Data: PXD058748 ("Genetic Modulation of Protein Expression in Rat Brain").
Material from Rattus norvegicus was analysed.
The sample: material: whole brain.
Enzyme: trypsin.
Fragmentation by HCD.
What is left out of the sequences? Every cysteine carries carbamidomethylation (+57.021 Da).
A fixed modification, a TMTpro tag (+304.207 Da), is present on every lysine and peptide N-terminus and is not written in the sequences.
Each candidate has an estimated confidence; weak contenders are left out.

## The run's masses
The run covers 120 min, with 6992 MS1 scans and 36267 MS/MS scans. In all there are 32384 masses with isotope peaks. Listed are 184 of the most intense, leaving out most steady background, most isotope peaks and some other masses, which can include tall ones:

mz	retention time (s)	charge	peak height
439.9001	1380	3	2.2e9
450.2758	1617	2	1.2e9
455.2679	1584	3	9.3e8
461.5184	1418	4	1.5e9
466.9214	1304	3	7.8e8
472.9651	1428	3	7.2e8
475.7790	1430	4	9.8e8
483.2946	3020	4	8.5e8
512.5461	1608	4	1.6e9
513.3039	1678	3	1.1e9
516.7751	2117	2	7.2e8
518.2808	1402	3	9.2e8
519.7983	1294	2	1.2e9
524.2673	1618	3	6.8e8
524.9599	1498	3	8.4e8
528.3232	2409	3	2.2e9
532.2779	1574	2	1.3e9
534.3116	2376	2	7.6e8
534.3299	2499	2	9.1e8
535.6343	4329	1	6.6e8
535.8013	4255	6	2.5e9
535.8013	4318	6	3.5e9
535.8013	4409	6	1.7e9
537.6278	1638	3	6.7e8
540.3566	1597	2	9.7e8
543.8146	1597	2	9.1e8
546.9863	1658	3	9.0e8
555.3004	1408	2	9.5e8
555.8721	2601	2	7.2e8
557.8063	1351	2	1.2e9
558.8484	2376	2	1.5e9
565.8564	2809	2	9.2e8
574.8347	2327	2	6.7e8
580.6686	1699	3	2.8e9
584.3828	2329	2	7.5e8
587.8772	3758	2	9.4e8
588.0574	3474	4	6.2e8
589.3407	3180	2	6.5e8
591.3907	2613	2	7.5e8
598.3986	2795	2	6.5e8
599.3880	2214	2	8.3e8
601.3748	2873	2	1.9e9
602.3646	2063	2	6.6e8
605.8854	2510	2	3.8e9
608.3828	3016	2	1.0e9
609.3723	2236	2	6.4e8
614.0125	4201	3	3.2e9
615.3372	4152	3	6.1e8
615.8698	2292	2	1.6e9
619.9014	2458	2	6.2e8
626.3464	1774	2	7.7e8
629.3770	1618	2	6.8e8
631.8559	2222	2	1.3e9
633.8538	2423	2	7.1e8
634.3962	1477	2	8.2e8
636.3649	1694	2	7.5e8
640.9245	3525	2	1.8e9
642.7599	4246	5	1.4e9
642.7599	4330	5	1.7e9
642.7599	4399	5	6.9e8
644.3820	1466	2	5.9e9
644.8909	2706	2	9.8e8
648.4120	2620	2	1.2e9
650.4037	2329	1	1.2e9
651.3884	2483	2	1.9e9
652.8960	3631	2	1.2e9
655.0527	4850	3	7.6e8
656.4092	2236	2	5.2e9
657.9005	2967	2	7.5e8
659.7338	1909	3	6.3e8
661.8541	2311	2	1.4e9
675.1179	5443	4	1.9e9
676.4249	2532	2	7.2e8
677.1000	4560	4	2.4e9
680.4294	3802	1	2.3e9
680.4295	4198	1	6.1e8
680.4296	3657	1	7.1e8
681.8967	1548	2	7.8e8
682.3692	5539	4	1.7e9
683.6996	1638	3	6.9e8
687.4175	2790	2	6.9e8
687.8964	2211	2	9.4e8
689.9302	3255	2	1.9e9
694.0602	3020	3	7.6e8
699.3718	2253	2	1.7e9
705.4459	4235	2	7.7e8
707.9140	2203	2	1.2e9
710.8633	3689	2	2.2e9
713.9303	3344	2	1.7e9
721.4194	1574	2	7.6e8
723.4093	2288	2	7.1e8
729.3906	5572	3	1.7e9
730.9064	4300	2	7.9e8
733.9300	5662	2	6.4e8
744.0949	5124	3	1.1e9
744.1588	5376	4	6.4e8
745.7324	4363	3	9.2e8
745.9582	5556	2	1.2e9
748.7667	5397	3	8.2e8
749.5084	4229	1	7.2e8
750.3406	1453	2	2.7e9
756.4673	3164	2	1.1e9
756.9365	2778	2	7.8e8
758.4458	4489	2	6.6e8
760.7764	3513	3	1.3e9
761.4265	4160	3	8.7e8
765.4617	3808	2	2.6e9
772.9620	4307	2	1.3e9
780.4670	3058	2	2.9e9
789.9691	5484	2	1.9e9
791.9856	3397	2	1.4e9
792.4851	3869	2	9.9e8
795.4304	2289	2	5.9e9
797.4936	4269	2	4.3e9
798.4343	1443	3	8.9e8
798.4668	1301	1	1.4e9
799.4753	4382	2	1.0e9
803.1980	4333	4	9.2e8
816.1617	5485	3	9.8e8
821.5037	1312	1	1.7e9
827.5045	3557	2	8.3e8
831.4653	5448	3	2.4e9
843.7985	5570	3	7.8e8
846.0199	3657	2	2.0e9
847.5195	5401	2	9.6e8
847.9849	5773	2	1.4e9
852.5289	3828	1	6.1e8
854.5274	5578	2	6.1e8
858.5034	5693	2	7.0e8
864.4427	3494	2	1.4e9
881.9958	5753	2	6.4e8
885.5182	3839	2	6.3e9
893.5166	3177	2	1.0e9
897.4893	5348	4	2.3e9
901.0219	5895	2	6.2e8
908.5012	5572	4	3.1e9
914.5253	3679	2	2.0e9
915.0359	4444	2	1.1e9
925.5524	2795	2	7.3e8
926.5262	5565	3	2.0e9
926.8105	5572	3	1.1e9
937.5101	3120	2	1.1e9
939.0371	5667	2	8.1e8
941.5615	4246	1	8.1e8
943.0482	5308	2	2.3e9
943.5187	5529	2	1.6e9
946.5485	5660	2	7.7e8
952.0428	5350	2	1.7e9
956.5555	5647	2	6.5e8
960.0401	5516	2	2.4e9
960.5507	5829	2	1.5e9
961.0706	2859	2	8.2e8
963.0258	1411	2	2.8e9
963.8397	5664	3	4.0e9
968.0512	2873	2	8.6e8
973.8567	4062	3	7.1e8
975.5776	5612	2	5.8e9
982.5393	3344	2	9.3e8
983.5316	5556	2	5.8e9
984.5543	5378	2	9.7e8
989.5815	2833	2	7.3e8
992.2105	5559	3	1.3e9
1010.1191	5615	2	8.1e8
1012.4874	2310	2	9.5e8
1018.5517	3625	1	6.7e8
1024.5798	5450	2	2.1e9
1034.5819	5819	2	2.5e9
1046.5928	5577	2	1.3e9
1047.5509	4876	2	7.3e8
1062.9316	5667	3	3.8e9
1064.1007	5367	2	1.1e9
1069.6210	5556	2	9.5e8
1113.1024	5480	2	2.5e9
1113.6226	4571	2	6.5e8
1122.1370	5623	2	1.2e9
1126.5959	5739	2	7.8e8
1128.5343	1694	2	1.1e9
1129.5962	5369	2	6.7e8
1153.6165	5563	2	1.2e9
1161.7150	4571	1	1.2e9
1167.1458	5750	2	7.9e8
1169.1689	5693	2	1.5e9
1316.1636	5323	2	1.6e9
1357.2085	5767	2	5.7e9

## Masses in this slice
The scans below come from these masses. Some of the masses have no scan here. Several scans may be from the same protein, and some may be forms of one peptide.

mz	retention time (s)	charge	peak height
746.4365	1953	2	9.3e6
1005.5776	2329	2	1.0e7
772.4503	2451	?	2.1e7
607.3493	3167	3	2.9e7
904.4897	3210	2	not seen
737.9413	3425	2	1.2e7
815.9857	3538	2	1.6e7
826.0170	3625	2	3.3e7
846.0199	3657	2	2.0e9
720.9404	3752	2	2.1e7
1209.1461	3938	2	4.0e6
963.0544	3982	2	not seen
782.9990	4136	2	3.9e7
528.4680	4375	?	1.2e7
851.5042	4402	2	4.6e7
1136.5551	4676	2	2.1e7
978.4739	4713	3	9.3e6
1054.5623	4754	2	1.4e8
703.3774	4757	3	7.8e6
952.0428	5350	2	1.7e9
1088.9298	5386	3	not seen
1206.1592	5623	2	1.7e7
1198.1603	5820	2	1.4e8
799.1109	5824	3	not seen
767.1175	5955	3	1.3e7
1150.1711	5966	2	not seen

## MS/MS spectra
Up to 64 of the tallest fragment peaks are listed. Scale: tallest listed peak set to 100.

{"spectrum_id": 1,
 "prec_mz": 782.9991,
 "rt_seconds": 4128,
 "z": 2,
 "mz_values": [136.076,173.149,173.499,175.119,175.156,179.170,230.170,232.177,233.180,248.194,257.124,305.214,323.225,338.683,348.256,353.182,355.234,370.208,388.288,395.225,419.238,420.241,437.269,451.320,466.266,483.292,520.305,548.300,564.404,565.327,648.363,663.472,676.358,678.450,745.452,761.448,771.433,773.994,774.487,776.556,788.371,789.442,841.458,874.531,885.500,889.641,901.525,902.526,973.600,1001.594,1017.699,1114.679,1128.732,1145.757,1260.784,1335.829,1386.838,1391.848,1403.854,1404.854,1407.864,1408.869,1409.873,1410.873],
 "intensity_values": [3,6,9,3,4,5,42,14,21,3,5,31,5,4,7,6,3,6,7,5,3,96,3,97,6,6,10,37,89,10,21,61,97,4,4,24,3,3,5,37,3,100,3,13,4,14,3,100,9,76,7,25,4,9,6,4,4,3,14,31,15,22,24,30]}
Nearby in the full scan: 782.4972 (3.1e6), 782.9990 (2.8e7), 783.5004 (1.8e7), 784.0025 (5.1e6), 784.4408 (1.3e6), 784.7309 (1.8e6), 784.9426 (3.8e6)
Best hit: DQQLLVLK, 99%
From: Lysophosphatidylglycerol acyltransferase 1 (Lpgat1, F1LTX8)
Fragment assignments: 257.124 QQ internal | 305.214 cleaved tag | 355.234 QLL internal | 370.208 QQL internal | 420.241 b(1) | 451.320 y(1) | 483.292 QQLL internal | 520.305 a(2) | 548.300 b(2) | 564.404 y(2) | 648.363 a(3) | 663.472 y(3) | 676.358 b(3) | 761.448 a(4) | 771.433 b(4)-H2O | 773.994 precursor-H2O²⁺ | 774.487 precursor-NH3²⁺ | 776.556 y(4) | 789.442 b(4) | 874.531 a(5) | 885.500 b(5)-NH3 | 889.641 y(5) | 902.526 b(5) | 973.600 a(6) | 1001.594 b(6) | 1017.699 y(6) | 1114.679 b(7) | 1128.732 y(7)-NH3 | 1145.757 y(7)

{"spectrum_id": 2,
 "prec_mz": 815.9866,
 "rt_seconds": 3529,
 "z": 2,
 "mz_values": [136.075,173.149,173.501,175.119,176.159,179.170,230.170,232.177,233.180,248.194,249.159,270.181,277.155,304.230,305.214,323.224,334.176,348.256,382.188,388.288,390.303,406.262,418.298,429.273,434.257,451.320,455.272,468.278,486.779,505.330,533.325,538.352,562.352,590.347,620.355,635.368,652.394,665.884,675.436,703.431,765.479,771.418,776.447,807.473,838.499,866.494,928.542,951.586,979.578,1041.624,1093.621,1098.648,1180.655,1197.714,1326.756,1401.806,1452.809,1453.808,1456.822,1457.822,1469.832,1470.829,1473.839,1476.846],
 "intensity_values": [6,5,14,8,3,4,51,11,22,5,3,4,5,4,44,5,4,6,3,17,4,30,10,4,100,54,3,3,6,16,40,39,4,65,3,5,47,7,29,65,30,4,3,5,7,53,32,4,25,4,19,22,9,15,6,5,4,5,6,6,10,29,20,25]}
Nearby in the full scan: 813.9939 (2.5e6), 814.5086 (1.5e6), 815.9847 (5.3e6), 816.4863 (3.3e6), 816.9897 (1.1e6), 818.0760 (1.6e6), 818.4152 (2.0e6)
Best hit: EVGIYLNSK, 99%
From: Complement component receptor 1-like protein (Cr1l, Q63135)
Fragment assignments: 136.075 imm(Y) | 249.159 IY-CO internal | 270.181 VGI internal | 277.155 IY internal | 305.214 cleaved tag | 334.176 GIY internal | 406.262 a(1) | 434.257 b(1) | 451.320 y(1) | 505.330 a(2) | 533.325 b(2) | 538.352 y(2) | 562.352 a(3) | 590.347 b(3) | 635.368 y(3)-NH3 | 652.394 y(3) | 675.436 a(4) | 703.431 b(4) | 765.479 y(4) | 807.473 precursor-NH3²⁺ | 838.499 a(5) | 866.494 b(5) | 928.542 y(5) | 951.586 a(6) | 979.578 b(6) | 1041.624 y(6) | 1093.621 b(7) | 1098.648 y(7) | 1180.655 b(8) | 1197.714 y(8)

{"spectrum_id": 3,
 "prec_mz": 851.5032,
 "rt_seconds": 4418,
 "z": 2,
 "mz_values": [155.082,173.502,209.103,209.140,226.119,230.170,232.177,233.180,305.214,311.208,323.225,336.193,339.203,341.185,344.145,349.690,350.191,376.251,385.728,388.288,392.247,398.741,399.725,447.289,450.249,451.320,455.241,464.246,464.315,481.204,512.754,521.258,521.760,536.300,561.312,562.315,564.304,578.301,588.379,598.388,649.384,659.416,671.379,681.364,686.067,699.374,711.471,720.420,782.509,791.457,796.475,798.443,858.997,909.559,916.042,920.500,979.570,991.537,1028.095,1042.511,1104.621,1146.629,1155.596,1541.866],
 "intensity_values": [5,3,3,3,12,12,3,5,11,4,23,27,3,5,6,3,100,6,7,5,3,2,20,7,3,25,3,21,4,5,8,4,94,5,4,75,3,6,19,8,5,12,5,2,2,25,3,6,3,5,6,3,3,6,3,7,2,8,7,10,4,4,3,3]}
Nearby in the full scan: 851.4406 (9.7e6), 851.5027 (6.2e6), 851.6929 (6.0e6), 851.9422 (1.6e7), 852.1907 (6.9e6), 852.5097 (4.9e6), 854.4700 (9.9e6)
Best hit: SGSLAAEAIFK, 90%
From: Electron transfer flavoprotein-ubiquinone oxidoreductase, mitochondrial (Etfdh, Q6UPE1)
Fragment assignments: 305.214 cleaved tag | 392.247 b(1) | 451.320 y(1) | 536.300 b(3) | 598.388 y(2) | 649.384 b(4) | 711.471 y(3) | 720.420 b(5) | 782.509 y(4) | 791.457 b(6) | 920.500 b(7) | 991.537 b(8) | 1104.621 b(9)

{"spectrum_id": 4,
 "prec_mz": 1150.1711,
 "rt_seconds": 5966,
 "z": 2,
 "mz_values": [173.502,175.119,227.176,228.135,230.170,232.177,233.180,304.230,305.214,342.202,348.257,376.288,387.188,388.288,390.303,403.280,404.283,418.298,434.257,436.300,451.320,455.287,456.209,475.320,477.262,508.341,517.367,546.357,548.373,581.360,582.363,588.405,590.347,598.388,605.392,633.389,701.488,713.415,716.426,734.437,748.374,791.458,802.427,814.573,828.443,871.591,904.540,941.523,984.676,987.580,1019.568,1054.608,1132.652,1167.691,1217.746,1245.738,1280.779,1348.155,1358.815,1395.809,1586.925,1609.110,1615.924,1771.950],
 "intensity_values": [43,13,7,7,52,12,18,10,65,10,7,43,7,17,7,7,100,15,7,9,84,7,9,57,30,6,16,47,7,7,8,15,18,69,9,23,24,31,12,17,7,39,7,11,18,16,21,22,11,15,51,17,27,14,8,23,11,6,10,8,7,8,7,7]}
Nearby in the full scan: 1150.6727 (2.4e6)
Best hit: VAASTGIDLLLLDDFK, 99%
From: Calcium uniporter protein (Mcu, A6K3V1)
Fragment assignments: 227.176 LL internal | 305.214 cleaved tag | 342.202 IDL internal | 376.288 a(1) | 387.188 TGID internal | 404.283 b(1) | 451.320 y(1) | 455.287 IDLL internal | 475.320 b(2) | 546.357 b(3) | 581.360 y(2)-NH3 | 598.388 y(2) | 605.392 a(4) | 633.389 b(4) | 713.415 y(3) | 716.426 b(5)-H2O | 734.437 b(5) | 791.458 b(6) | 828.443 y(4) | 904.540 b(7) | 941.523 y(5) | 1019.568 b(8) | 1054.608 y(6) | 1132.652 b(9) | 1167.691 y(7) | 1217.746 a(10) | 1245.738 b(10) | 1280.779 y(8) | 1358.815 b(11) | 1395.809 y(9) | 1586.925 b(13)

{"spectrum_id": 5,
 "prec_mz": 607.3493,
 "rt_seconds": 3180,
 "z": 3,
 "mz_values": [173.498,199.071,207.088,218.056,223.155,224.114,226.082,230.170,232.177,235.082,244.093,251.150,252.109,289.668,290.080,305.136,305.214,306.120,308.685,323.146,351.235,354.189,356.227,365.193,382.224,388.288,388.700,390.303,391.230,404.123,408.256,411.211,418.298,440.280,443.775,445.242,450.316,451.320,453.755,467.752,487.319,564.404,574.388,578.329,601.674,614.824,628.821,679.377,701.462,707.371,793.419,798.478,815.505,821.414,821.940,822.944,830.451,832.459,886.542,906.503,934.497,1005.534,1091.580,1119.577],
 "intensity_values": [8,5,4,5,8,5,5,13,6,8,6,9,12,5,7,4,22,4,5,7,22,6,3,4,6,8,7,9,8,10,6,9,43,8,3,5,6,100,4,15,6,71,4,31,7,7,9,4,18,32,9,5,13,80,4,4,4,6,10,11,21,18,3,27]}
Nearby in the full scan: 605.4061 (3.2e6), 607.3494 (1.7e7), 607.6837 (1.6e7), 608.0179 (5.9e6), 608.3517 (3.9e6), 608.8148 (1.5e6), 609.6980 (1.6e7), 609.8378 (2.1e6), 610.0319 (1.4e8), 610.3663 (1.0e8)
Best hit: LCENIANHLK, 99%
From: Catalase (Cat, P04762)
Fragment assignments: 223.155 HL-CO internal | 224.114 NH-CO internal | 226.082 EN-H2O internal | 244.093 EN internal | 251.150 HL internal | 252.109 NH internal | 290.080 CE internal | 305.214 cleaved tag | 323.146 ANH internal | 351.235 y(3)²⁺ | 365.193 NHL internal | 390.303 a(1) | 404.123 CEN internal | 408.256 y(4)²⁺ | 418.298 b(1) | 443.775 y(5)²⁺ | 451.320 y(1) | 564.404 y(2) | 578.329 b(2) | 601.674 precursor-NH3³⁺ | 628.821 b(8)²⁺ | 679.377 a(3) | 701.462 y(3) | 707.371 b(3) | 793.419 a(4) | 798.478 y(4)-NH3 | 815.505 y(4) | 821.414 b(4) | 886.542 y(5) | 906.503 a(5) | 934.497 b(5) | 1005.534 b(6) | 1091.580 a(7) | 1119.577 b(7)

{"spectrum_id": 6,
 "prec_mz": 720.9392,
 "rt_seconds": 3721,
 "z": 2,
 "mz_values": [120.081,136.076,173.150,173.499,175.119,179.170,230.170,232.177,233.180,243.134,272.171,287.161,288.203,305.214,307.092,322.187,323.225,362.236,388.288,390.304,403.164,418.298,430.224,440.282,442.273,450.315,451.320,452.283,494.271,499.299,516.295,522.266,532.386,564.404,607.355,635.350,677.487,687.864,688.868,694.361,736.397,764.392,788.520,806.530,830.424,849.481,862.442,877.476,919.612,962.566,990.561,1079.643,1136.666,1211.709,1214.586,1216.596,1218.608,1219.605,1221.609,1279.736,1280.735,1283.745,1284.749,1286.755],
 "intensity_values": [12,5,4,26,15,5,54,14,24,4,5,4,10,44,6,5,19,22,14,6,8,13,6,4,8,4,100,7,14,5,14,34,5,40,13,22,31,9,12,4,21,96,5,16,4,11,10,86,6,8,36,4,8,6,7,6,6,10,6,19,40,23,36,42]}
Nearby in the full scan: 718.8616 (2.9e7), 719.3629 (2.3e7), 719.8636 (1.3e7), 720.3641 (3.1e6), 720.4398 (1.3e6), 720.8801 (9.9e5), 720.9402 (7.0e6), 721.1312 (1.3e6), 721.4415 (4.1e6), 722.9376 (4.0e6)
Best hit: GCLELIK, 99%
From: C-1-tetrahydrofolate synthase, cytoplasmic (Mthfd1, P27653)
Fragment assignments: 243.134 LE internal | 305.214 cleaved tag | 362.236 b(1) | 403.164 CLE internal | 451.320 y(1) | 494.271 a(2) | 522.266 b(2) | 564.404 y(2) | 607.355 a(3) | 635.350 b(3) | 677.487 y(3) | 736.397 a(4) | 764.392 b(4) | 788.520 y(4)-H2O | 806.530 y(4) | 849.481 a(5) | 877.476 b(5) | 919.612 y(5) | 962.566 a(6) | 990.561 b(6) | 1079.643 y(6)

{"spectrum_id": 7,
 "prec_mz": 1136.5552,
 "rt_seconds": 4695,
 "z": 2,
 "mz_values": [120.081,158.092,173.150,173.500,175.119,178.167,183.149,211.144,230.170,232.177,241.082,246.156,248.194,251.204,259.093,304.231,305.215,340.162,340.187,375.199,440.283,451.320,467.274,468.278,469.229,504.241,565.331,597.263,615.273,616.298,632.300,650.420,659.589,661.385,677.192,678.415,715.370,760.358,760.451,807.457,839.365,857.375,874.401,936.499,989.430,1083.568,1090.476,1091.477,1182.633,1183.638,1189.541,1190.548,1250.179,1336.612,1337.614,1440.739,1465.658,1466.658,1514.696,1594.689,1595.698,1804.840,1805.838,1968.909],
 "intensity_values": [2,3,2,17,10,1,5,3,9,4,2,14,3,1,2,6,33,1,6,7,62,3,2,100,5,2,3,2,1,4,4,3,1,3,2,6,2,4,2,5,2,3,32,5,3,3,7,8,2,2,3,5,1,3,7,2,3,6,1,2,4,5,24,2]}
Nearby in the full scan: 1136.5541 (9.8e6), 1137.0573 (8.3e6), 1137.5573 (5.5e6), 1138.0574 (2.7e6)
Best hit: YPLEEFVTDNQQEEAR, 99%
From: 4-aminobutyrate aminotransferase, mitochondrial (Abat, P50554)
Fragment assignments: 120.081 imm(F) | 158.092 y(1)-NH3 | 175.119 y(1) | 183.149 PL-CO internal | 211.144 PL internal | 241.082 EE-H2O internal | 246.156 y(2) | 259.093 EE internal | 305.215 cleaved tag | 340.187 PLE internal | 375.199 y(3) | 440.283 a(1) | 468.278 b(1) | 469.229 PLEE internal | 504.241 y(4) | 565.331 b(2) | 615.273 y(5)-NH3 | 616.298 PLEEF internal | 632.300 y(5) | 650.420 a(3) | 678.415 b(3) | 715.370 PLEEFV internal | 760.358 y(6) | 807.457 b(4) | 857.375 y(7)-NH3 | 874.401 y(7) | 936.499 b(5) | 989.430 y(8) | 1083.568 b(6) | 1090.476 y(9) | 1091.477 y(9) isotope | 1182.633 b(7) | 1183.638 b(7) isotope | 1189.541 y(10) | 1336.612 y(11) | 1465.658 y(12) | 1594.689 y(13) | 1804.840 y(15)

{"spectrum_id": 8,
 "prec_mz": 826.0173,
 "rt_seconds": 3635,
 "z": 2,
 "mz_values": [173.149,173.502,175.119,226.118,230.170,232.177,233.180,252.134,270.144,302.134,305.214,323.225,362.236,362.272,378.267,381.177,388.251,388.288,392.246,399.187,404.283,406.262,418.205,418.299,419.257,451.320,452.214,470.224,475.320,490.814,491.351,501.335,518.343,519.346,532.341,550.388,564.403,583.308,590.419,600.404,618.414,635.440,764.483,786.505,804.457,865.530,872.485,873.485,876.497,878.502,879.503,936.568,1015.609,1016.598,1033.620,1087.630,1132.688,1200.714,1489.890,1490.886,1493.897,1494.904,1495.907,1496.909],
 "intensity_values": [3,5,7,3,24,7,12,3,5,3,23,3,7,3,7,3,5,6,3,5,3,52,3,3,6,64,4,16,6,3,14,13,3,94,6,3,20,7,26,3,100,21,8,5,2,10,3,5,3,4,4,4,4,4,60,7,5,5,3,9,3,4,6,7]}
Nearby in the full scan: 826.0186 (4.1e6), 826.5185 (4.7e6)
Best hit: TLVPATEAIK, 99%
From: Prosaposin (Psap, P10960)
Fragment assignments: 252.134 PAT-H2O internal | 270.144 PAT internal | 302.134 ATE internal | 305.214 cleaved tag | 378.267 a(1) | 399.187 PATE internal | 406.262 b(1) | 451.320 y(1) | 470.224 PATEA internal | 491.351 a(2) | 501.335 b(2)-H2O | 519.346 b(2) | 564.403 y(2) | 583.308 PATEAI internal | 590.419 a(3) | 600.404 b(3)-H2O | 618.414 b(3) | 635.440 y(3) | 764.483 y(4) | 786.505 b(5) | 865.530 y(5) | 936.568 y(6) | 1015.609 y(7)-H2O | 1016.598 b(7) | 1033.620 y(7) | 1087.630 b(8) | 1132.688 y(8) | 1200.714 b(9)

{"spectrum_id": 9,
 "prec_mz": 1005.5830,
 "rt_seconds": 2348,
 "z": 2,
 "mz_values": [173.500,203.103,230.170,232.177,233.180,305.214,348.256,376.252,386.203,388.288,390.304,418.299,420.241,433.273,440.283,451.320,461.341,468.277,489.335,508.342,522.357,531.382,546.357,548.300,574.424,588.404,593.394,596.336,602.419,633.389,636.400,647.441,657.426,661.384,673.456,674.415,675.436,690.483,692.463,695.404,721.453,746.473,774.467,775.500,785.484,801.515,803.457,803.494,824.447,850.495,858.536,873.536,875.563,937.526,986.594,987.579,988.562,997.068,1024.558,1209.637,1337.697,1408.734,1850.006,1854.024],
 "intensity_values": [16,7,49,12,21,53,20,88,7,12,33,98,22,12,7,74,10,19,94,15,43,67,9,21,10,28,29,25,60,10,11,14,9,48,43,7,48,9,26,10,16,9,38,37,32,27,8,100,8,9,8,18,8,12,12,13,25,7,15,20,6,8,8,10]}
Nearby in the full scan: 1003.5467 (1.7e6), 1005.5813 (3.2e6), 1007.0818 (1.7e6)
Best hit: ALLAQGQSSEQAAK, 90%
From: Protein deacetylase HDAC6 (Hdac6, A0A8I6GM68)
Fragment assignments: 305.214 cleaved tag | 348.256 a(1) | 376.252 b(1) | 451.320 y(1) | 461.341 a(2) | 489.335 b(2) | 522.357 y(2) | 574.424 a(3) | 593.394 y(3) | 602.419 b(3) | 673.456 b(4) | 721.453 y(4) | 801.515 b(5) | 850.495 y(5) | 858.536 b(6) | 937.526 y(6) | 986.594 b(7) | 997.068 precursor-NH3²⁺ | 1024.558 y(7) | 1209.637 y(9) | 1337.697 y(10) | 1408.734 y(11)

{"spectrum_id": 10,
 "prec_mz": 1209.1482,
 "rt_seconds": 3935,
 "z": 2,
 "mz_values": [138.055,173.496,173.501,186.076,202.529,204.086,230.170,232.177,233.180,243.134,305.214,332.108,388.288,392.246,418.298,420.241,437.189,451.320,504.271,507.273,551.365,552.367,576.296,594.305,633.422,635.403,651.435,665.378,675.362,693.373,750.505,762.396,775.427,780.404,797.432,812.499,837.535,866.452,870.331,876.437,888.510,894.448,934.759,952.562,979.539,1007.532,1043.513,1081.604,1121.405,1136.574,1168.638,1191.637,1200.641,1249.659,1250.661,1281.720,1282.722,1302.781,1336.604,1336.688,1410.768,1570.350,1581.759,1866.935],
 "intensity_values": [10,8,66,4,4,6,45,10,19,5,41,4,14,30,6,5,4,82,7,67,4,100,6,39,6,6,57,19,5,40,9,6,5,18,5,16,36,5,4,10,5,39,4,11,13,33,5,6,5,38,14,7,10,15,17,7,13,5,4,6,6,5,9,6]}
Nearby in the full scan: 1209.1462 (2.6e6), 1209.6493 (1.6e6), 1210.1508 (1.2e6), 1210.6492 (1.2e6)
Best hit: SDSVSNLELSEDSVVTK, 99%
From: Endoplasmic reticulum junction formation protein lunapark (Lnpk, A6HMC2)
Fragment assignments: 243.134 LE internal | 305.214 cleaved tag | 332.108 SED internal | 392.246 b(1) | 451.320 y(1) | 507.273 b(2) | 552.367 y(2) | 576.296 b(3)-H2O | 594.305 b(3) | 633.422 y(3)-H2O | 651.435 y(3) | 665.378 a(4) | 675.362 b(4)-H2O | 693.373 b(4) | 750.505 y(4) | 762.396 b(5)-H2O | 780.404 b(5) | 837.535 y(5) | 866.452 a(6) | 876.437 b(6)-H2O | 894.448 b(6) | 952.562 y(6) | 979.539 a(7) | 1007.532 b(7) | 1081.604 y(7) | 1136.574 b(8) | 1168.638 y(8) | 1200.641 precursor-NH3²⁺ | 1249.659 b(9) | 1250.661 b(9) isotope | 1281.720 y(9) | 1336.688 b(10) | 1410.768 y(10)

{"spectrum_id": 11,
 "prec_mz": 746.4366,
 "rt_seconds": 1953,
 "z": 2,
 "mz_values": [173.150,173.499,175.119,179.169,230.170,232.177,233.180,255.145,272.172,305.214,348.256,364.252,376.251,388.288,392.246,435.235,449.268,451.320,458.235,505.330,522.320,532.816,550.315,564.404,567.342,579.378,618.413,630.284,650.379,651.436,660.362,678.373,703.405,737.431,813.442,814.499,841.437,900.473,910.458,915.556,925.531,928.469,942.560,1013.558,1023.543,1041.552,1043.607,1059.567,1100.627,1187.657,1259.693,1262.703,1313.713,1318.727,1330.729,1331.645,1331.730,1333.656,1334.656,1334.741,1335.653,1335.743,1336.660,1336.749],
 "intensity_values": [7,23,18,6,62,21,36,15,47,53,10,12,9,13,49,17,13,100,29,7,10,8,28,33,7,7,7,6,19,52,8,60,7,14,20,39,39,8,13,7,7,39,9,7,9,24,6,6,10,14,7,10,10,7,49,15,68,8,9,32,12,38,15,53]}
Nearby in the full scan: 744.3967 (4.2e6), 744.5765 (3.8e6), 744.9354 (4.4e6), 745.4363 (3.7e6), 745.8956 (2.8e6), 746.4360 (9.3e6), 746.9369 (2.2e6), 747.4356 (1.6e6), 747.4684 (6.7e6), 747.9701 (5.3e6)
Best hit: SGTQYSLK, 99%
From: LOC500183 protein (LOC500183, Q4KM66)
Fragment assignments: 305.214 cleaved tag | 364.252 a(1) | 392.246 b(1) | 449.268 b(2) | 451.320 y(1) | 522.320 a(3) | 550.315 b(3) | 564.404 y(2) | 650.379 a(4) | 651.436 y(3) | 660.362 b(4)-H2O | 678.373 b(4) | 737.431 precursor-H2O²⁺ | 813.442 a(5) | 814.499 y(4) | 841.437 b(5) | 900.473 a(6) | 910.458 b(6)-H2O | 925.531 y(5)-NH3 | 928.469 b(6) | 942.560 y(5) | 1013.558 a(7) | 1023.543 b(7)-H2O | 1041.552 b(7) | 1043.607 y(6) | 1100.627 y(7)

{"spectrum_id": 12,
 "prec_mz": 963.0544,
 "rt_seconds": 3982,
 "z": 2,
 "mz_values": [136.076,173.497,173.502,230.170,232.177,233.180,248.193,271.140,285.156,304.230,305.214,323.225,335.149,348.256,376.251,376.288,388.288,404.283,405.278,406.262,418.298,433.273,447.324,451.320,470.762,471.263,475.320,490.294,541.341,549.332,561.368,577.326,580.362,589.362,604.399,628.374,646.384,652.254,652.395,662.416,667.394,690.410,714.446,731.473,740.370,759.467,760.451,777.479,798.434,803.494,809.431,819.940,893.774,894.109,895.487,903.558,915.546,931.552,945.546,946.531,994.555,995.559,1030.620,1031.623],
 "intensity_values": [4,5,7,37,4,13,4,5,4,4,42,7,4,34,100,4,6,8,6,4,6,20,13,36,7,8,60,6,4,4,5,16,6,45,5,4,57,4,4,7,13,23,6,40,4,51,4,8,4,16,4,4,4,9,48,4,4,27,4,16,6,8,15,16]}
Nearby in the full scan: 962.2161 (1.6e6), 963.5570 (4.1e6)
Best hit: QGSLIQVPMSEK, 99%
From: Ras-specific guanine nucleotide-releasing factor 1 (Rasgrf1, P28818)
Fragment assignments: 305.214 cleaved tag | 405.278 a(1) | 433.273 b(1) | 451.320 y(1) | 490.294 b(2) | 549.332 a(3) | 577.326 b(3) | 580.362 y(2) | 662.416 a(4) | 667.394 y(3) | 690.410 b(4) | 798.434 y(4) | 803.494 b(5) | 895.487 y(5) | 903.558 a(6) | 931.552 b(6) | 994.555 y(6) | 1030.620 b(7) | 1031.623 b(7) isotope

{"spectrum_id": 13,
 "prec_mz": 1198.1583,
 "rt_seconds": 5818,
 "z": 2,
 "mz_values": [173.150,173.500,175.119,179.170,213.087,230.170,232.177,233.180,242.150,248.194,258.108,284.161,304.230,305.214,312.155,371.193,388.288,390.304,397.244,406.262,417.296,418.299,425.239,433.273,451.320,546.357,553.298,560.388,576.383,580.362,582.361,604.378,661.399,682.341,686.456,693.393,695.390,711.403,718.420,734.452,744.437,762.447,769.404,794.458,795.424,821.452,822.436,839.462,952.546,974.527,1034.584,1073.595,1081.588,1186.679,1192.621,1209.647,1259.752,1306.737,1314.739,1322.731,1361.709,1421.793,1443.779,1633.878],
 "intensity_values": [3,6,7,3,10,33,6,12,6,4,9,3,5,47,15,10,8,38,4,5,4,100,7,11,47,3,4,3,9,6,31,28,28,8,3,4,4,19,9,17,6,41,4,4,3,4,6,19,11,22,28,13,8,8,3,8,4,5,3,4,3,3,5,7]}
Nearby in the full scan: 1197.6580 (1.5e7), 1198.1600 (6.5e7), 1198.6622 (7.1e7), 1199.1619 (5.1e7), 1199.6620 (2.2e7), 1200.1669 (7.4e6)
Best hit: LWGTPDVIQEIQEMK, 99%
From: Solute carrier family 2, facilitated glucose transporter member 3 (Slc2a3, Q07647)
Fragment assignments: 213.087 PD internal | 242.150 IQ internal | 258.108 QE internal | 305.214 cleaved tag | 312.155 PDV internal | 371.193 IQE internal | 390.304 a(1) | 418.299 b(1) | 425.239 PDVI internal | 451.320 y(1) | 553.298 PDVIQ internal | 576.383 a(2) | 582.361 y(2) | 604.378 b(2) | 661.399 b(3) | 682.341 PDVIQE internal | 693.393 y(3)-H2O | 711.403 y(3) | 734.452 a(4) | 744.437 b(4)-H2O | 762.447 b(4) | 821.452 y(4)-H2O | 822.436 y(4)-NH3 | 839.462 y(4) | 952.546 y(5) | 974.527 b(6) | 1073.595 b(7) | 1081.588 y(6) | 1186.679 b(8) | 1192.621 y(7)-NH3 | 1209.647 y(7) | 1314.739 b(9) | 1322.731 y(8) | 1421.793 y(9) | 1443.779 b(10) | 1633.878 y(11)

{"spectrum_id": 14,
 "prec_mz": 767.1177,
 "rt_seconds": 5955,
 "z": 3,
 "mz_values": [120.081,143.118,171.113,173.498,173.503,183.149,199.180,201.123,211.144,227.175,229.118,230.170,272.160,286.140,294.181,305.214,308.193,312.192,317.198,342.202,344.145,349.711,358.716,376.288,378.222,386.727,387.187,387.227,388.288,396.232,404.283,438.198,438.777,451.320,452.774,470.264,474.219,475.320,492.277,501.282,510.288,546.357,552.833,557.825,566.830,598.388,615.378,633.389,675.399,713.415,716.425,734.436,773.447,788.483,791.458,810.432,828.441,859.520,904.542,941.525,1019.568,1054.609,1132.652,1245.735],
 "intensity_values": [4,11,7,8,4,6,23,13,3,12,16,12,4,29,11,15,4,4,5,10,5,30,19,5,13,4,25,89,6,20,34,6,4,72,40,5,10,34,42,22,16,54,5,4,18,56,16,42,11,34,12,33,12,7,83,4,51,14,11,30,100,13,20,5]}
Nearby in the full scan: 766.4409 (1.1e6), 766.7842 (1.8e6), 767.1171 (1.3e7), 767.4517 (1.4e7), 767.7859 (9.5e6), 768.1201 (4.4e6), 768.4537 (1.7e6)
Same neutral mass as scan 4, at another charge and at about the same time. Recurring here: scan 4's b(9), b(10), y(1), y(2), y(3), y(4), y(5) and y(6).
Best hit: VAASTGIDLLLLDDFK, 99%
From: Calcium uniporter protein (Mcu, A6K3V1)
Fragment assignments: 120.081 imm(F) | 143.118 GI-CO internal | 171.113 GI internal | 199.180 LL-CO internal | 201.123 ID-CO internal | 227.175 LL internal | 229.118 ID internal | 272.160 TGI internal | 286.140 GID internal | 305.214 cleaved tag | 342.202 IDL internal | 344.145 LDD internal | 376.288 a(1) | 387.187 TGID internal | 404.283 b(1) | 451.320 y(1) | 475.320 b(2) | 546.357 b(3) | 598.388 y(2) | 615.378 b(4)-H2O | 633.389 b(4) | 713.415 y(3) | 716.425 b(5)-H2O | 734.436 b(5) | 773.447 b(6)-H2O | 791.458 b(6) | 810.432 y(4)-H2O | 828.441 y(4) | 904.542 b(7) | 941.525 y(5) | 1019.568 b(8) | 1054.609 y(6) | 1132.652 b(9) | 1245.735 b(10)

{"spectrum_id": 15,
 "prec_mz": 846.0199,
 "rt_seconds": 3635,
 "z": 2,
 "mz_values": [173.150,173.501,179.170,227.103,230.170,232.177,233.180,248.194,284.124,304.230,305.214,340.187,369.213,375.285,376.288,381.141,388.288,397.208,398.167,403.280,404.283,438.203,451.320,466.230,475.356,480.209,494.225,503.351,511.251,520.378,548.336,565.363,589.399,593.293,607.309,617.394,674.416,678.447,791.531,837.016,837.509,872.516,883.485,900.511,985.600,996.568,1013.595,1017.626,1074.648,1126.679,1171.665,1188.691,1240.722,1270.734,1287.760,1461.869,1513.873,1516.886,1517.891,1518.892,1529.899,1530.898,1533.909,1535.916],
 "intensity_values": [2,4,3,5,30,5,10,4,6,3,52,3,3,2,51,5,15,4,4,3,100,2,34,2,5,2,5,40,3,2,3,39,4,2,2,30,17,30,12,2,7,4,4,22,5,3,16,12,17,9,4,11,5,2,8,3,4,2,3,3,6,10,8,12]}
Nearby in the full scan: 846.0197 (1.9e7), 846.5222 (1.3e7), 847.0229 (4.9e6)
Best hit: VVNGPEILNK, 99%
From: Vesicle-fusing ATPase (Nsf, Q9QUL6)
Fragment assignments: 227.103 PE internal | 284.124 GPE internal | 305.214 cleaved tag | 340.187 PEI internal | 376.288 a(1) | 397.208 GPEI internal | 398.167 NGPE internal | 404.283 b(1) | 451.320 y(1) | 475.356 a(2) | 503.351 b(2) | 548.336 y(2)-NH3 | 565.363 y(2) | 589.399 a(3) | 617.394 b(3) | 674.416 b(4) | 678.447 y(3) | 791.531 y(4) | 837.016 precursor-H2O²⁺ | 837.509 precursor-NH3²⁺ | 872.516 a(6) | 883.485 b(6)-NH3 | 900.511 b(6) | 985.600 a(7) | 996.568 b(7)-NH3 | 1013.595 b(7) | 1017.626 y(6) | 1074.648 y(7) | 1126.679 b(8) | 1171.665 y(8)-NH3 | 1188.691 y(8) | 1240.722 b(9) | 1270.734 y(9)-NH3 | 1287.760 y(9)

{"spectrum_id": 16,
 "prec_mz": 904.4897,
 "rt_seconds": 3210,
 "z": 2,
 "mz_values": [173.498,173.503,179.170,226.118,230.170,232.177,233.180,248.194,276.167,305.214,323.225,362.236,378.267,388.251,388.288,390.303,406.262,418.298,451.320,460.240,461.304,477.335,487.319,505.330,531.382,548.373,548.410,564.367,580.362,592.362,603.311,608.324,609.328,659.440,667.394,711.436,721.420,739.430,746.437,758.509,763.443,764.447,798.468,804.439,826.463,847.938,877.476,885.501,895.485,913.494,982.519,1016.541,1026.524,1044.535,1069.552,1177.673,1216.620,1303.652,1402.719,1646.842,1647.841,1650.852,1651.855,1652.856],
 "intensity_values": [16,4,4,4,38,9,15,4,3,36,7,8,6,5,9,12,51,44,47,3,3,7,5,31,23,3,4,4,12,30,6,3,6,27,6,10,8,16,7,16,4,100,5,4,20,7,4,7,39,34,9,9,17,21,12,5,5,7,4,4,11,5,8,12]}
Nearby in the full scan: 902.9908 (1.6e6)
Best hit: TVSFSSMPSEK, 99%
From: Inactive phospholipase C-like protein 1 (Plcl1, Q62688)
Fragment assignments: 305.214 cleaved tag | 378.267 a(1) | 406.262 b(1) | 451.320 y(1) | 477.335 a(2) | 487.319 b(2)-H2O | 505.330 b(2) | 564.367 a(3) | 580.362 y(2) | 592.362 b(3) | 667.394 y(3) | 711.436 a(4) | 721.420 b(4)-H2O | 739.430 b(4) | 746.437 y(4)-H2O | 764.447 y(4) | 798.468 a(5) | 826.463 b(5) | 877.476 y(5)-H2O | 885.501 a(6) | 895.485 y(5) | 913.494 b(6) | 982.519 y(6) | 1016.541 a(7) | 1026.524 b(7)-H2O | 1044.535 b(7) | 1069.552 y(7) | 1216.620 y(8) | 1303.652 y(9) | 1402.719 y(10)

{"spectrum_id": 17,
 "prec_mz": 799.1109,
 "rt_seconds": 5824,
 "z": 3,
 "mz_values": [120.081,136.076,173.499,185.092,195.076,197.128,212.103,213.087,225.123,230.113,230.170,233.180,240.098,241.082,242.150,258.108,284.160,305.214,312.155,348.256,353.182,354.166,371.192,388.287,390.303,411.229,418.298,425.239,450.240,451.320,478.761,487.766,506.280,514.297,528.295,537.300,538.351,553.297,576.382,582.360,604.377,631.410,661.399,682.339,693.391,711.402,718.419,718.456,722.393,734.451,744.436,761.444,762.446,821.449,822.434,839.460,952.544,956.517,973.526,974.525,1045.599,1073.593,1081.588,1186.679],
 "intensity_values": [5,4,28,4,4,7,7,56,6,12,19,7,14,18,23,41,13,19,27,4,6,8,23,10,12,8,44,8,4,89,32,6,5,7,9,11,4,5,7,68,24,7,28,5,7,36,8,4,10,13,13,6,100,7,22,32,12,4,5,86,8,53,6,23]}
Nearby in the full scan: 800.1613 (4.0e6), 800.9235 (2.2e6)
The same neutral mass as scan 13, at another charge and at about the same time. Shared peaks include scan 13's b(7), b(8), y(1), y(2), y(3), y(4), y(5) and y(6).
Best hit: LWGTPDVIQEIQEMK, 99%
From: Solute carrier family 2, facilitated glucose transporter member 3 (Slc2a3, Q07647)
Fragment assignments: 185.092 PD-CO internal | 213.087 PD internal | 230.113 QE-CO internal | 240.098 QE-H2O internal | 242.150 IQ internal | 258.108 QE internal | 305.214 cleaved tag | 312.155 PDV internal | 353.182 IQE-H2O internal | 371.192 IQE internal | 390.303 a(1) | 411.229 y(4)-H2O²⁺ | 418.298 b(1) | 425.239 PDVI internal | 451.320 y(1) | 553.297 PDVIQ internal | 576.382 a(2) | 582.360 y(2) | 604.377 b(2) | 661.399 b(3) | 682.339 PDVIQE internal | 693.391 y(3)-H2O | 711.402 y(3) | 734.451 a(4) | 744.436 b(4)-H2O | 762.446 b(4) | 821.449 y(4)-H2O | 822.434 y(4)-NH3 | 839.460 y(4) | 952.544 y(5) | 956.517 b(6)-H2O | 974.525 b(6) | 1045.599 a(7) | 1073.593 b(7) | 1081.588 y(6) | 1186.679 b(8)

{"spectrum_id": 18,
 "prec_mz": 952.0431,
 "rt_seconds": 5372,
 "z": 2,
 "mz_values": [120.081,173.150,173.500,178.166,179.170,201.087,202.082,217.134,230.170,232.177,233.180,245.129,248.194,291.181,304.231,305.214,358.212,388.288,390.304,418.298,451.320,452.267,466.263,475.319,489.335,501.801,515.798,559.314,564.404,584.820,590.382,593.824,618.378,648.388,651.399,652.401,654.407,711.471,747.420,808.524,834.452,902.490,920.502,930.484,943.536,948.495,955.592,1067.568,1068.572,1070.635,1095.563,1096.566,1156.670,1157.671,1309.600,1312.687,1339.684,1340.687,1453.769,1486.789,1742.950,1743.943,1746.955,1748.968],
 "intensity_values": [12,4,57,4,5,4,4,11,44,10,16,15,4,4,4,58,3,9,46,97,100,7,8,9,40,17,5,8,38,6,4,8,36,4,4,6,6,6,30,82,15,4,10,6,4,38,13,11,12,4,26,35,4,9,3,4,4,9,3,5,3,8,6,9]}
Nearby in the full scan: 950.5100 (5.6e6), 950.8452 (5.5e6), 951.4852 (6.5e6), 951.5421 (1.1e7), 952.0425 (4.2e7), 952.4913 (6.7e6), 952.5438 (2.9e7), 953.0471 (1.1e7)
Best hit: IAEESNFPFIK, 99%
From: Vesicle-fusing ATPase (Nsf, Q9QUL6)
Fragment assignments: 120.081 imm(F) | 201.087 AE internal | 202.082 SN internal | 217.134 FP-CO internal | 245.129 FP internal | 305.214 cleaved tag | 358.212 PFI internal | 390.304 a(1) | 418.298 b(1) | 451.320 y(1) | 489.335 b(2) | 564.404 y(2) | 590.382 a(3) | 618.378 b(3) | 711.471 y(3) | 747.420 b(4) | 808.524 y(4) | 834.452 b(5) | 920.502 a(6) | 930.484 b(6)-H2O | 943.536 precursor-NH3²⁺ | 948.495 b(6) | 955.592 y(5) | 1067.568 a(7) | 1068.572 a(7) isotope | 1095.563 b(7) | 1096.566 b(7) isotope | 1156.670 y(7) | 1339.684 b(9)

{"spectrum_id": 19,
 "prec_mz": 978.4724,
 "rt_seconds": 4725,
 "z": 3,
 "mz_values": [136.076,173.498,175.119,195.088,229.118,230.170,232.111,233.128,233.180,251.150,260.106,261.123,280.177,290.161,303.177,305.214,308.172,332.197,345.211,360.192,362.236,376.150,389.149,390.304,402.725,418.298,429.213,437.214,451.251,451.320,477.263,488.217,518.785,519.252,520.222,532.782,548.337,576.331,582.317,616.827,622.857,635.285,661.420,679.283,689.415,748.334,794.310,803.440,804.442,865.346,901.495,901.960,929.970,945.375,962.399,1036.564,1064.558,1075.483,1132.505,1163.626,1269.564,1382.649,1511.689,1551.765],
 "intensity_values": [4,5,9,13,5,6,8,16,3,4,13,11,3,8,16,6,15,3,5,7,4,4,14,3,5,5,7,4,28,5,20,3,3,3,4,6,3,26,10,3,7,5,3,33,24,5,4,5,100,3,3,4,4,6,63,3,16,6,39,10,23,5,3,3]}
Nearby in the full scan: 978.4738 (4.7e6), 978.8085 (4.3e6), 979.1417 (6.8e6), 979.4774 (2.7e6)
Best hit: GDVIDPYVCVEIHGIPADCSEQR, 99%
From: Inactive phospholipase C-like protein 1 (Plcl1, Q62688)
Fragment assignments: 136.076 imm(Y) | 175.119 y(1) | 195.088 HG internal | 229.118 ID internal | 232.111 VC-CO internal | 233.128 PY-CO internal | 251.150 IH internal | 260.106 VC internal | 261.123 PY internal | 303.177 y(2) | 305.214 cleaved tag | 308.172 IHG internal | 360.192 PYV internal | 362.236 b(1) | 376.150 DPY internal | 389.149 y(6)-NH3²⁺ | 437.214 EIHG internal | 477.263 b(2) | 488.217 VCVE internal | 519.252 y(4) | 520.222 PYVC internal | 548.337 a(3) | 576.331 b(3) | 635.285 y(11)²⁺ | 661.420 a(4) | 679.283 y(5) | 689.415 b(4) | 748.334 PYVCVE internal | 794.310 y(6) | 804.442 b(5) | 865.346 y(7) | 901.495 b(6) | 929.970 b(14)²⁺ | 945.375 y(8)-NH3 | 962.399 y(8) | 1036.564 a(7) | 1064.558 b(7) | 1075.483 y(9) | 1132.505 y(10) | 1163.626 b(8) | 1269.564 y(11) | 1382.649 y(12) | 1511.689 y(13) | 1551.765 b(11)

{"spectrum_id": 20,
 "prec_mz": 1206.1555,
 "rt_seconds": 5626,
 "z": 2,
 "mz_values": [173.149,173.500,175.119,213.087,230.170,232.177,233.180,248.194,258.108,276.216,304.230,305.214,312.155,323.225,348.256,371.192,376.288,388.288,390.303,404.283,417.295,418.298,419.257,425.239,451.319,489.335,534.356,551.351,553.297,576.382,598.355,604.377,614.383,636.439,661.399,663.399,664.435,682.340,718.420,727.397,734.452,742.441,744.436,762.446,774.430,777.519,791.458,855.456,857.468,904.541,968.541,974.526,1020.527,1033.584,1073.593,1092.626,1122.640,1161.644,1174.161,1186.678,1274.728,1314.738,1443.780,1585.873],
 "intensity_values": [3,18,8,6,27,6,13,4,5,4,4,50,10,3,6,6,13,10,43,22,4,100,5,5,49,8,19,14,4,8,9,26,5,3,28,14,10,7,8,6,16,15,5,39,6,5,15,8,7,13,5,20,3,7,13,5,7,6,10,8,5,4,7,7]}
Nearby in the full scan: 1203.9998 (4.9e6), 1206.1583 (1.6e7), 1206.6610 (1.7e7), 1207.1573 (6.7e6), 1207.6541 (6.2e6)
Relative to scan 17, the neutral mass is about 15.99 Da heavier. Shared peaks include that scan's b(1), b(2), b(3), b(4), b(6), b(7), b(8) and y(1). Shifted by that mass: scan 17's y(2) to 598.355, y(3) to 727.397, y(4) to 855.456, y(5) to 968.541.
Best hit: LWGTPDVIQEIQEM(+15.99)K, 99%
From: Solute carrier family 2, facilitated glucose transporter member 3 (Slc2a3, Q07647)
Fragment assignments: 213.087 PD internal | 258.108 QE internal | 305.214 cleaved tag | 312.155 PDV internal | 371.192 IQE internal | 390.303 a(1) | 418.298 b(1) | 425.239 PDVI internal | 451.319 y(1) | 534.356 y(2)-CH4SO | 553.297 PDVIQ internal | 576.382 a(2) | 598.355 y(2) | 604.377 b(2) | 661.399 b(3) | 663.399 y(3)-CH4SO | 682.340 PDVIQE internal | 727.397 y(3) | 734.452 a(4) | 744.436 b(4)-H2O | 762.446 b(4) | 791.458 y(4)-CH4SO | 855.456 y(4) | 904.541 y(5)-CH4SO | 968.541 y(5) | 974.526 b(6) | 1033.584 y(6)-CH4SO | 1073.593 b(7) | 1161.644 y(7)-CH4SO | 1174.161 precursor-CH4SO²⁺ | 1186.678 b(8) | 1274.728 y(8)-CH4SO | 1314.738 b(9) | 1443.780 b(10) | 1585.873 y(11)-CH4SO

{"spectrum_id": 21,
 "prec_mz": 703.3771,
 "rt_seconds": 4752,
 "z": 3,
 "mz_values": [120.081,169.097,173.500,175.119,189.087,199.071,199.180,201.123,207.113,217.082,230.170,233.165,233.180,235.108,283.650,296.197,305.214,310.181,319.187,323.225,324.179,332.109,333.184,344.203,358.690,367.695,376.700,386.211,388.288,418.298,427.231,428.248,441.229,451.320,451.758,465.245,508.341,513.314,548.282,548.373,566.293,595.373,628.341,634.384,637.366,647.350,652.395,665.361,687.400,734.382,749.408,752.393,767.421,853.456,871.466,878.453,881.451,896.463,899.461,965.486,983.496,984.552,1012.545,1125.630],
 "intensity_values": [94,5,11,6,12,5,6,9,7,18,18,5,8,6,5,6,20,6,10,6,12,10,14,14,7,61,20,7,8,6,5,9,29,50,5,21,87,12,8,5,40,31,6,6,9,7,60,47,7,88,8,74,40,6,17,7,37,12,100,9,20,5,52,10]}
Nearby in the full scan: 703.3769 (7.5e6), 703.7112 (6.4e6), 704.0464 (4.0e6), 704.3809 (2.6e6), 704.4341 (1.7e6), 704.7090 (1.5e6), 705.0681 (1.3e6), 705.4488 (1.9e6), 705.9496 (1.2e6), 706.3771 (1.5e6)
Best hit: CTVSFLLSEDGSGK, 99%
From: Hexokinase-1 (Hk1, P05708)
Fragment assignments: 120.081 imm(F) | 189.087 SE-CO internal | 199.071 SE-H2O internal | 201.123 TV internal | 207.113 SF-CO internal | 217.082 SE internal | 235.108 SF internal | 305.214 cleaved tag | 332.109 SED internal | 451.320 y(1) | 465.245 b(1) | 508.341 y(2) | 548.282 b(2)-H2O | 566.293 b(2) | 595.373 y(3) | 634.384 y(4)-H2O | 637.366 a(3) | 647.350 b(3)-H2O | 652.395 y(4) | 665.361 b(3) | 734.382 b(4)-H2O | 749.408 y(5)-H2O | 752.393 b(4) | 767.421 y(5) | 871.466 a(5) | 878.453 y(6)-H2O | 881.451 b(5)-H2O | 896.463 y(6) | 899.461 b(5) | 965.486 y(7)-H2O | 983.496 y(7) | 984.552 a(6) | 1012.545 b(6) | 1125.630 b(7)

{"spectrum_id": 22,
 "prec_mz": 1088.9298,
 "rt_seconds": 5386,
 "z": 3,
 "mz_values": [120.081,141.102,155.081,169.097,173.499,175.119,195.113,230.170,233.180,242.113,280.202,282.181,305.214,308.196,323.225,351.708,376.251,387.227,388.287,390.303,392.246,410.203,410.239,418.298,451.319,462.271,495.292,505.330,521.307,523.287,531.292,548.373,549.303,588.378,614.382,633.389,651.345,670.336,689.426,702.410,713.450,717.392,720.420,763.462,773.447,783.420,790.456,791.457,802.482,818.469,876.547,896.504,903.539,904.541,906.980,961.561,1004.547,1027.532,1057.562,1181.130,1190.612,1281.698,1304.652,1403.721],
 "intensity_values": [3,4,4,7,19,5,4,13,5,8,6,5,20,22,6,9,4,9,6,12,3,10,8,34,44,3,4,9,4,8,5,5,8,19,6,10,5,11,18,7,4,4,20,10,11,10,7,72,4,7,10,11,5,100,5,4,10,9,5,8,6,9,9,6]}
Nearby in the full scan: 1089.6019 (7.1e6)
Best hit: ISQSALPPLPGSPAIQVNGEWETHK, 99%
From: Rho GTPase-activating protein 12 (Arhgap12, A0A8I6AN18)
Fragment assignments: 141.102 PA-CO internal | 155.081 PG internal | 169.097 PA internal | 195.113 PP internal | 242.113 PGS internal | 282.181 ALP internal | 305.214 cleaved tag | 308.196 LPP internal | 390.303 a(1) | 410.203 PGSPA internal | 410.239 PAIQ internal | 418.298 b(1) | 451.319 y(1) | 462.271 PPLPG internal | 505.330 b(2) | 523.287 PGSPAI internal | 549.303 PPLPGS internal | 588.378 y(2) | 633.389 b(3) | 689.426 y(3) | 702.410 b(4)-H2O | 720.420 b(4) | 763.462 a(5) | 773.447 b(5)-H2O | 791.457 b(5) | 818.469 y(4) | 876.547 a(6) | 904.541 b(6) | 906.980 y(13)²⁺ | 1004.547 y(5) | 1027.532 y(16)²⁺ | 1181.130 y(19)²⁺ | 1190.612 y(7) | 1304.652 y(8) | 1403.721 y(9)

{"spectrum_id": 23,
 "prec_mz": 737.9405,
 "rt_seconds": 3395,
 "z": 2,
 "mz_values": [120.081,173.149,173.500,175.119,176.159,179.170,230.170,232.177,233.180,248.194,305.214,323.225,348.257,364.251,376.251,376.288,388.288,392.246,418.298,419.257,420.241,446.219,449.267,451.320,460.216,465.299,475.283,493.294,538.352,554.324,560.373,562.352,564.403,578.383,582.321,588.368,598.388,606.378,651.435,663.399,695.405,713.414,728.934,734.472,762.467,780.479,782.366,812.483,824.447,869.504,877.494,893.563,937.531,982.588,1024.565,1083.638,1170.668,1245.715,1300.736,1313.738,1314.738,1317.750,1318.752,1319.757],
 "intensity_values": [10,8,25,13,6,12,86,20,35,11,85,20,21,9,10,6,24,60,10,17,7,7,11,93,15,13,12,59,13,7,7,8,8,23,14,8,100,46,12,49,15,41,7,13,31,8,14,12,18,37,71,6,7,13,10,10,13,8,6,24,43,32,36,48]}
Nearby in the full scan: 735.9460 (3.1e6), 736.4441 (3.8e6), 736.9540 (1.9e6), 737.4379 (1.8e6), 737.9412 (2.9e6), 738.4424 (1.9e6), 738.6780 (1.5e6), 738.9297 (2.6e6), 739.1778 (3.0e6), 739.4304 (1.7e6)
Best hit: NYLELSK, 99%
From: Unconventional myosin-XVI (Myo16, Q9ERC1)
Fragment assignments: 305.214 cleaved tag | 419.257 b(1) | 451.320 y(1) | 538.352 y(2) | 554.324 a(2) | 582.321 b(2) | 651.435 y(3) | 695.405 b(3) | 728.934 precursor-H2O²⁺ | 762.467 y(4)-H2O | 780.479 y(4) | 824.447 b(4) | 893.563 y(5) | 937.531 b(5) | 1024.565 b(6)

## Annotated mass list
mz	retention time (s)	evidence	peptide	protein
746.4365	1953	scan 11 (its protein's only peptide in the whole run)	SGTQYSLK	LOC500183 protein (Q4KM66) (rests on one peptide)
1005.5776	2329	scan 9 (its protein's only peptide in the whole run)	ALLAQGQSSEQAAK	Hdac6 (rests on one peptide)
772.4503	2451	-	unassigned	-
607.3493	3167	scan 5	LCENIANHLK	Cat
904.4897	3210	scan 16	TVSFSSMPSEK	Plcl1
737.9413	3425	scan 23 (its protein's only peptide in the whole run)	NYLELSK	Myo16 (rests on one peptide)
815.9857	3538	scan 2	EVGIYLNSK	Cr1l
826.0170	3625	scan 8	TLVPATEAIK	Psap
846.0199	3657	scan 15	VVNGPEILNK	Nsf
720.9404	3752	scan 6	GCLELIK	Mthfd1
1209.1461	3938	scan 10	SDSVSNLELSEDSVVTK	Lnpk
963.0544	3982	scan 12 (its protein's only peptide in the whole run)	QGSLIQVPMSEK	Rasgrf1 (rests on one peptide)
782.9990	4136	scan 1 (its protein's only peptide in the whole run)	DQQLLVLK	Lpgat1 (rests on one peptide)
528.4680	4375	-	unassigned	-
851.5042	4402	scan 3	SGSLAAEAIFK	Etfdh
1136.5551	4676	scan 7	YPLEEFVTDNQQEEAR	Abat
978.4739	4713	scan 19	GDVIDPYVCVEIHGIPADCSEQR	Plcl1
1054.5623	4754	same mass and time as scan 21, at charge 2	CTVSFLLSEDGSGK	Hk1
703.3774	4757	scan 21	CTVSFLLSEDGSGK	Hk1
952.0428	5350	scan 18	IAEESNFPFIK	Nsf
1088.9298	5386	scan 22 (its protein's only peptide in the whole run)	ISQSALPPLPGSPAIQVNGEWETHK	Arhgap12 (rests on one peptide)
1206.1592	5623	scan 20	LWGTPDVIQEIQEM(+15.99)K	Slc2a3
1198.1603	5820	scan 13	LWGTPDVIQEIQEMK	Slc2a3
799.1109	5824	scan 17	LWGTPDVIQEIQEMK	Slc2a3
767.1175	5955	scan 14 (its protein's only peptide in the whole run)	VAASTGIDLLLLDDFK	Mcu (rests on one peptide)
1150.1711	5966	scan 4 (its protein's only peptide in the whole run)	VAASTGIDLLLLDDFK	Mcu (rests on one peptide)

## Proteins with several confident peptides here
- Scans 15 and 18: 2 peptides of Vesicle-fusing ATPase (Nsf, Q9QUL6). These scans cover residues 284-293 and 556-566 of its 744 residues.
- Scans 16 and 19: 2 peptides of Inactive phospholipase C-like protein 1 (Plcl1, Q62688). These scans cover residues 94-104 and 744-766 of its 1096 residues.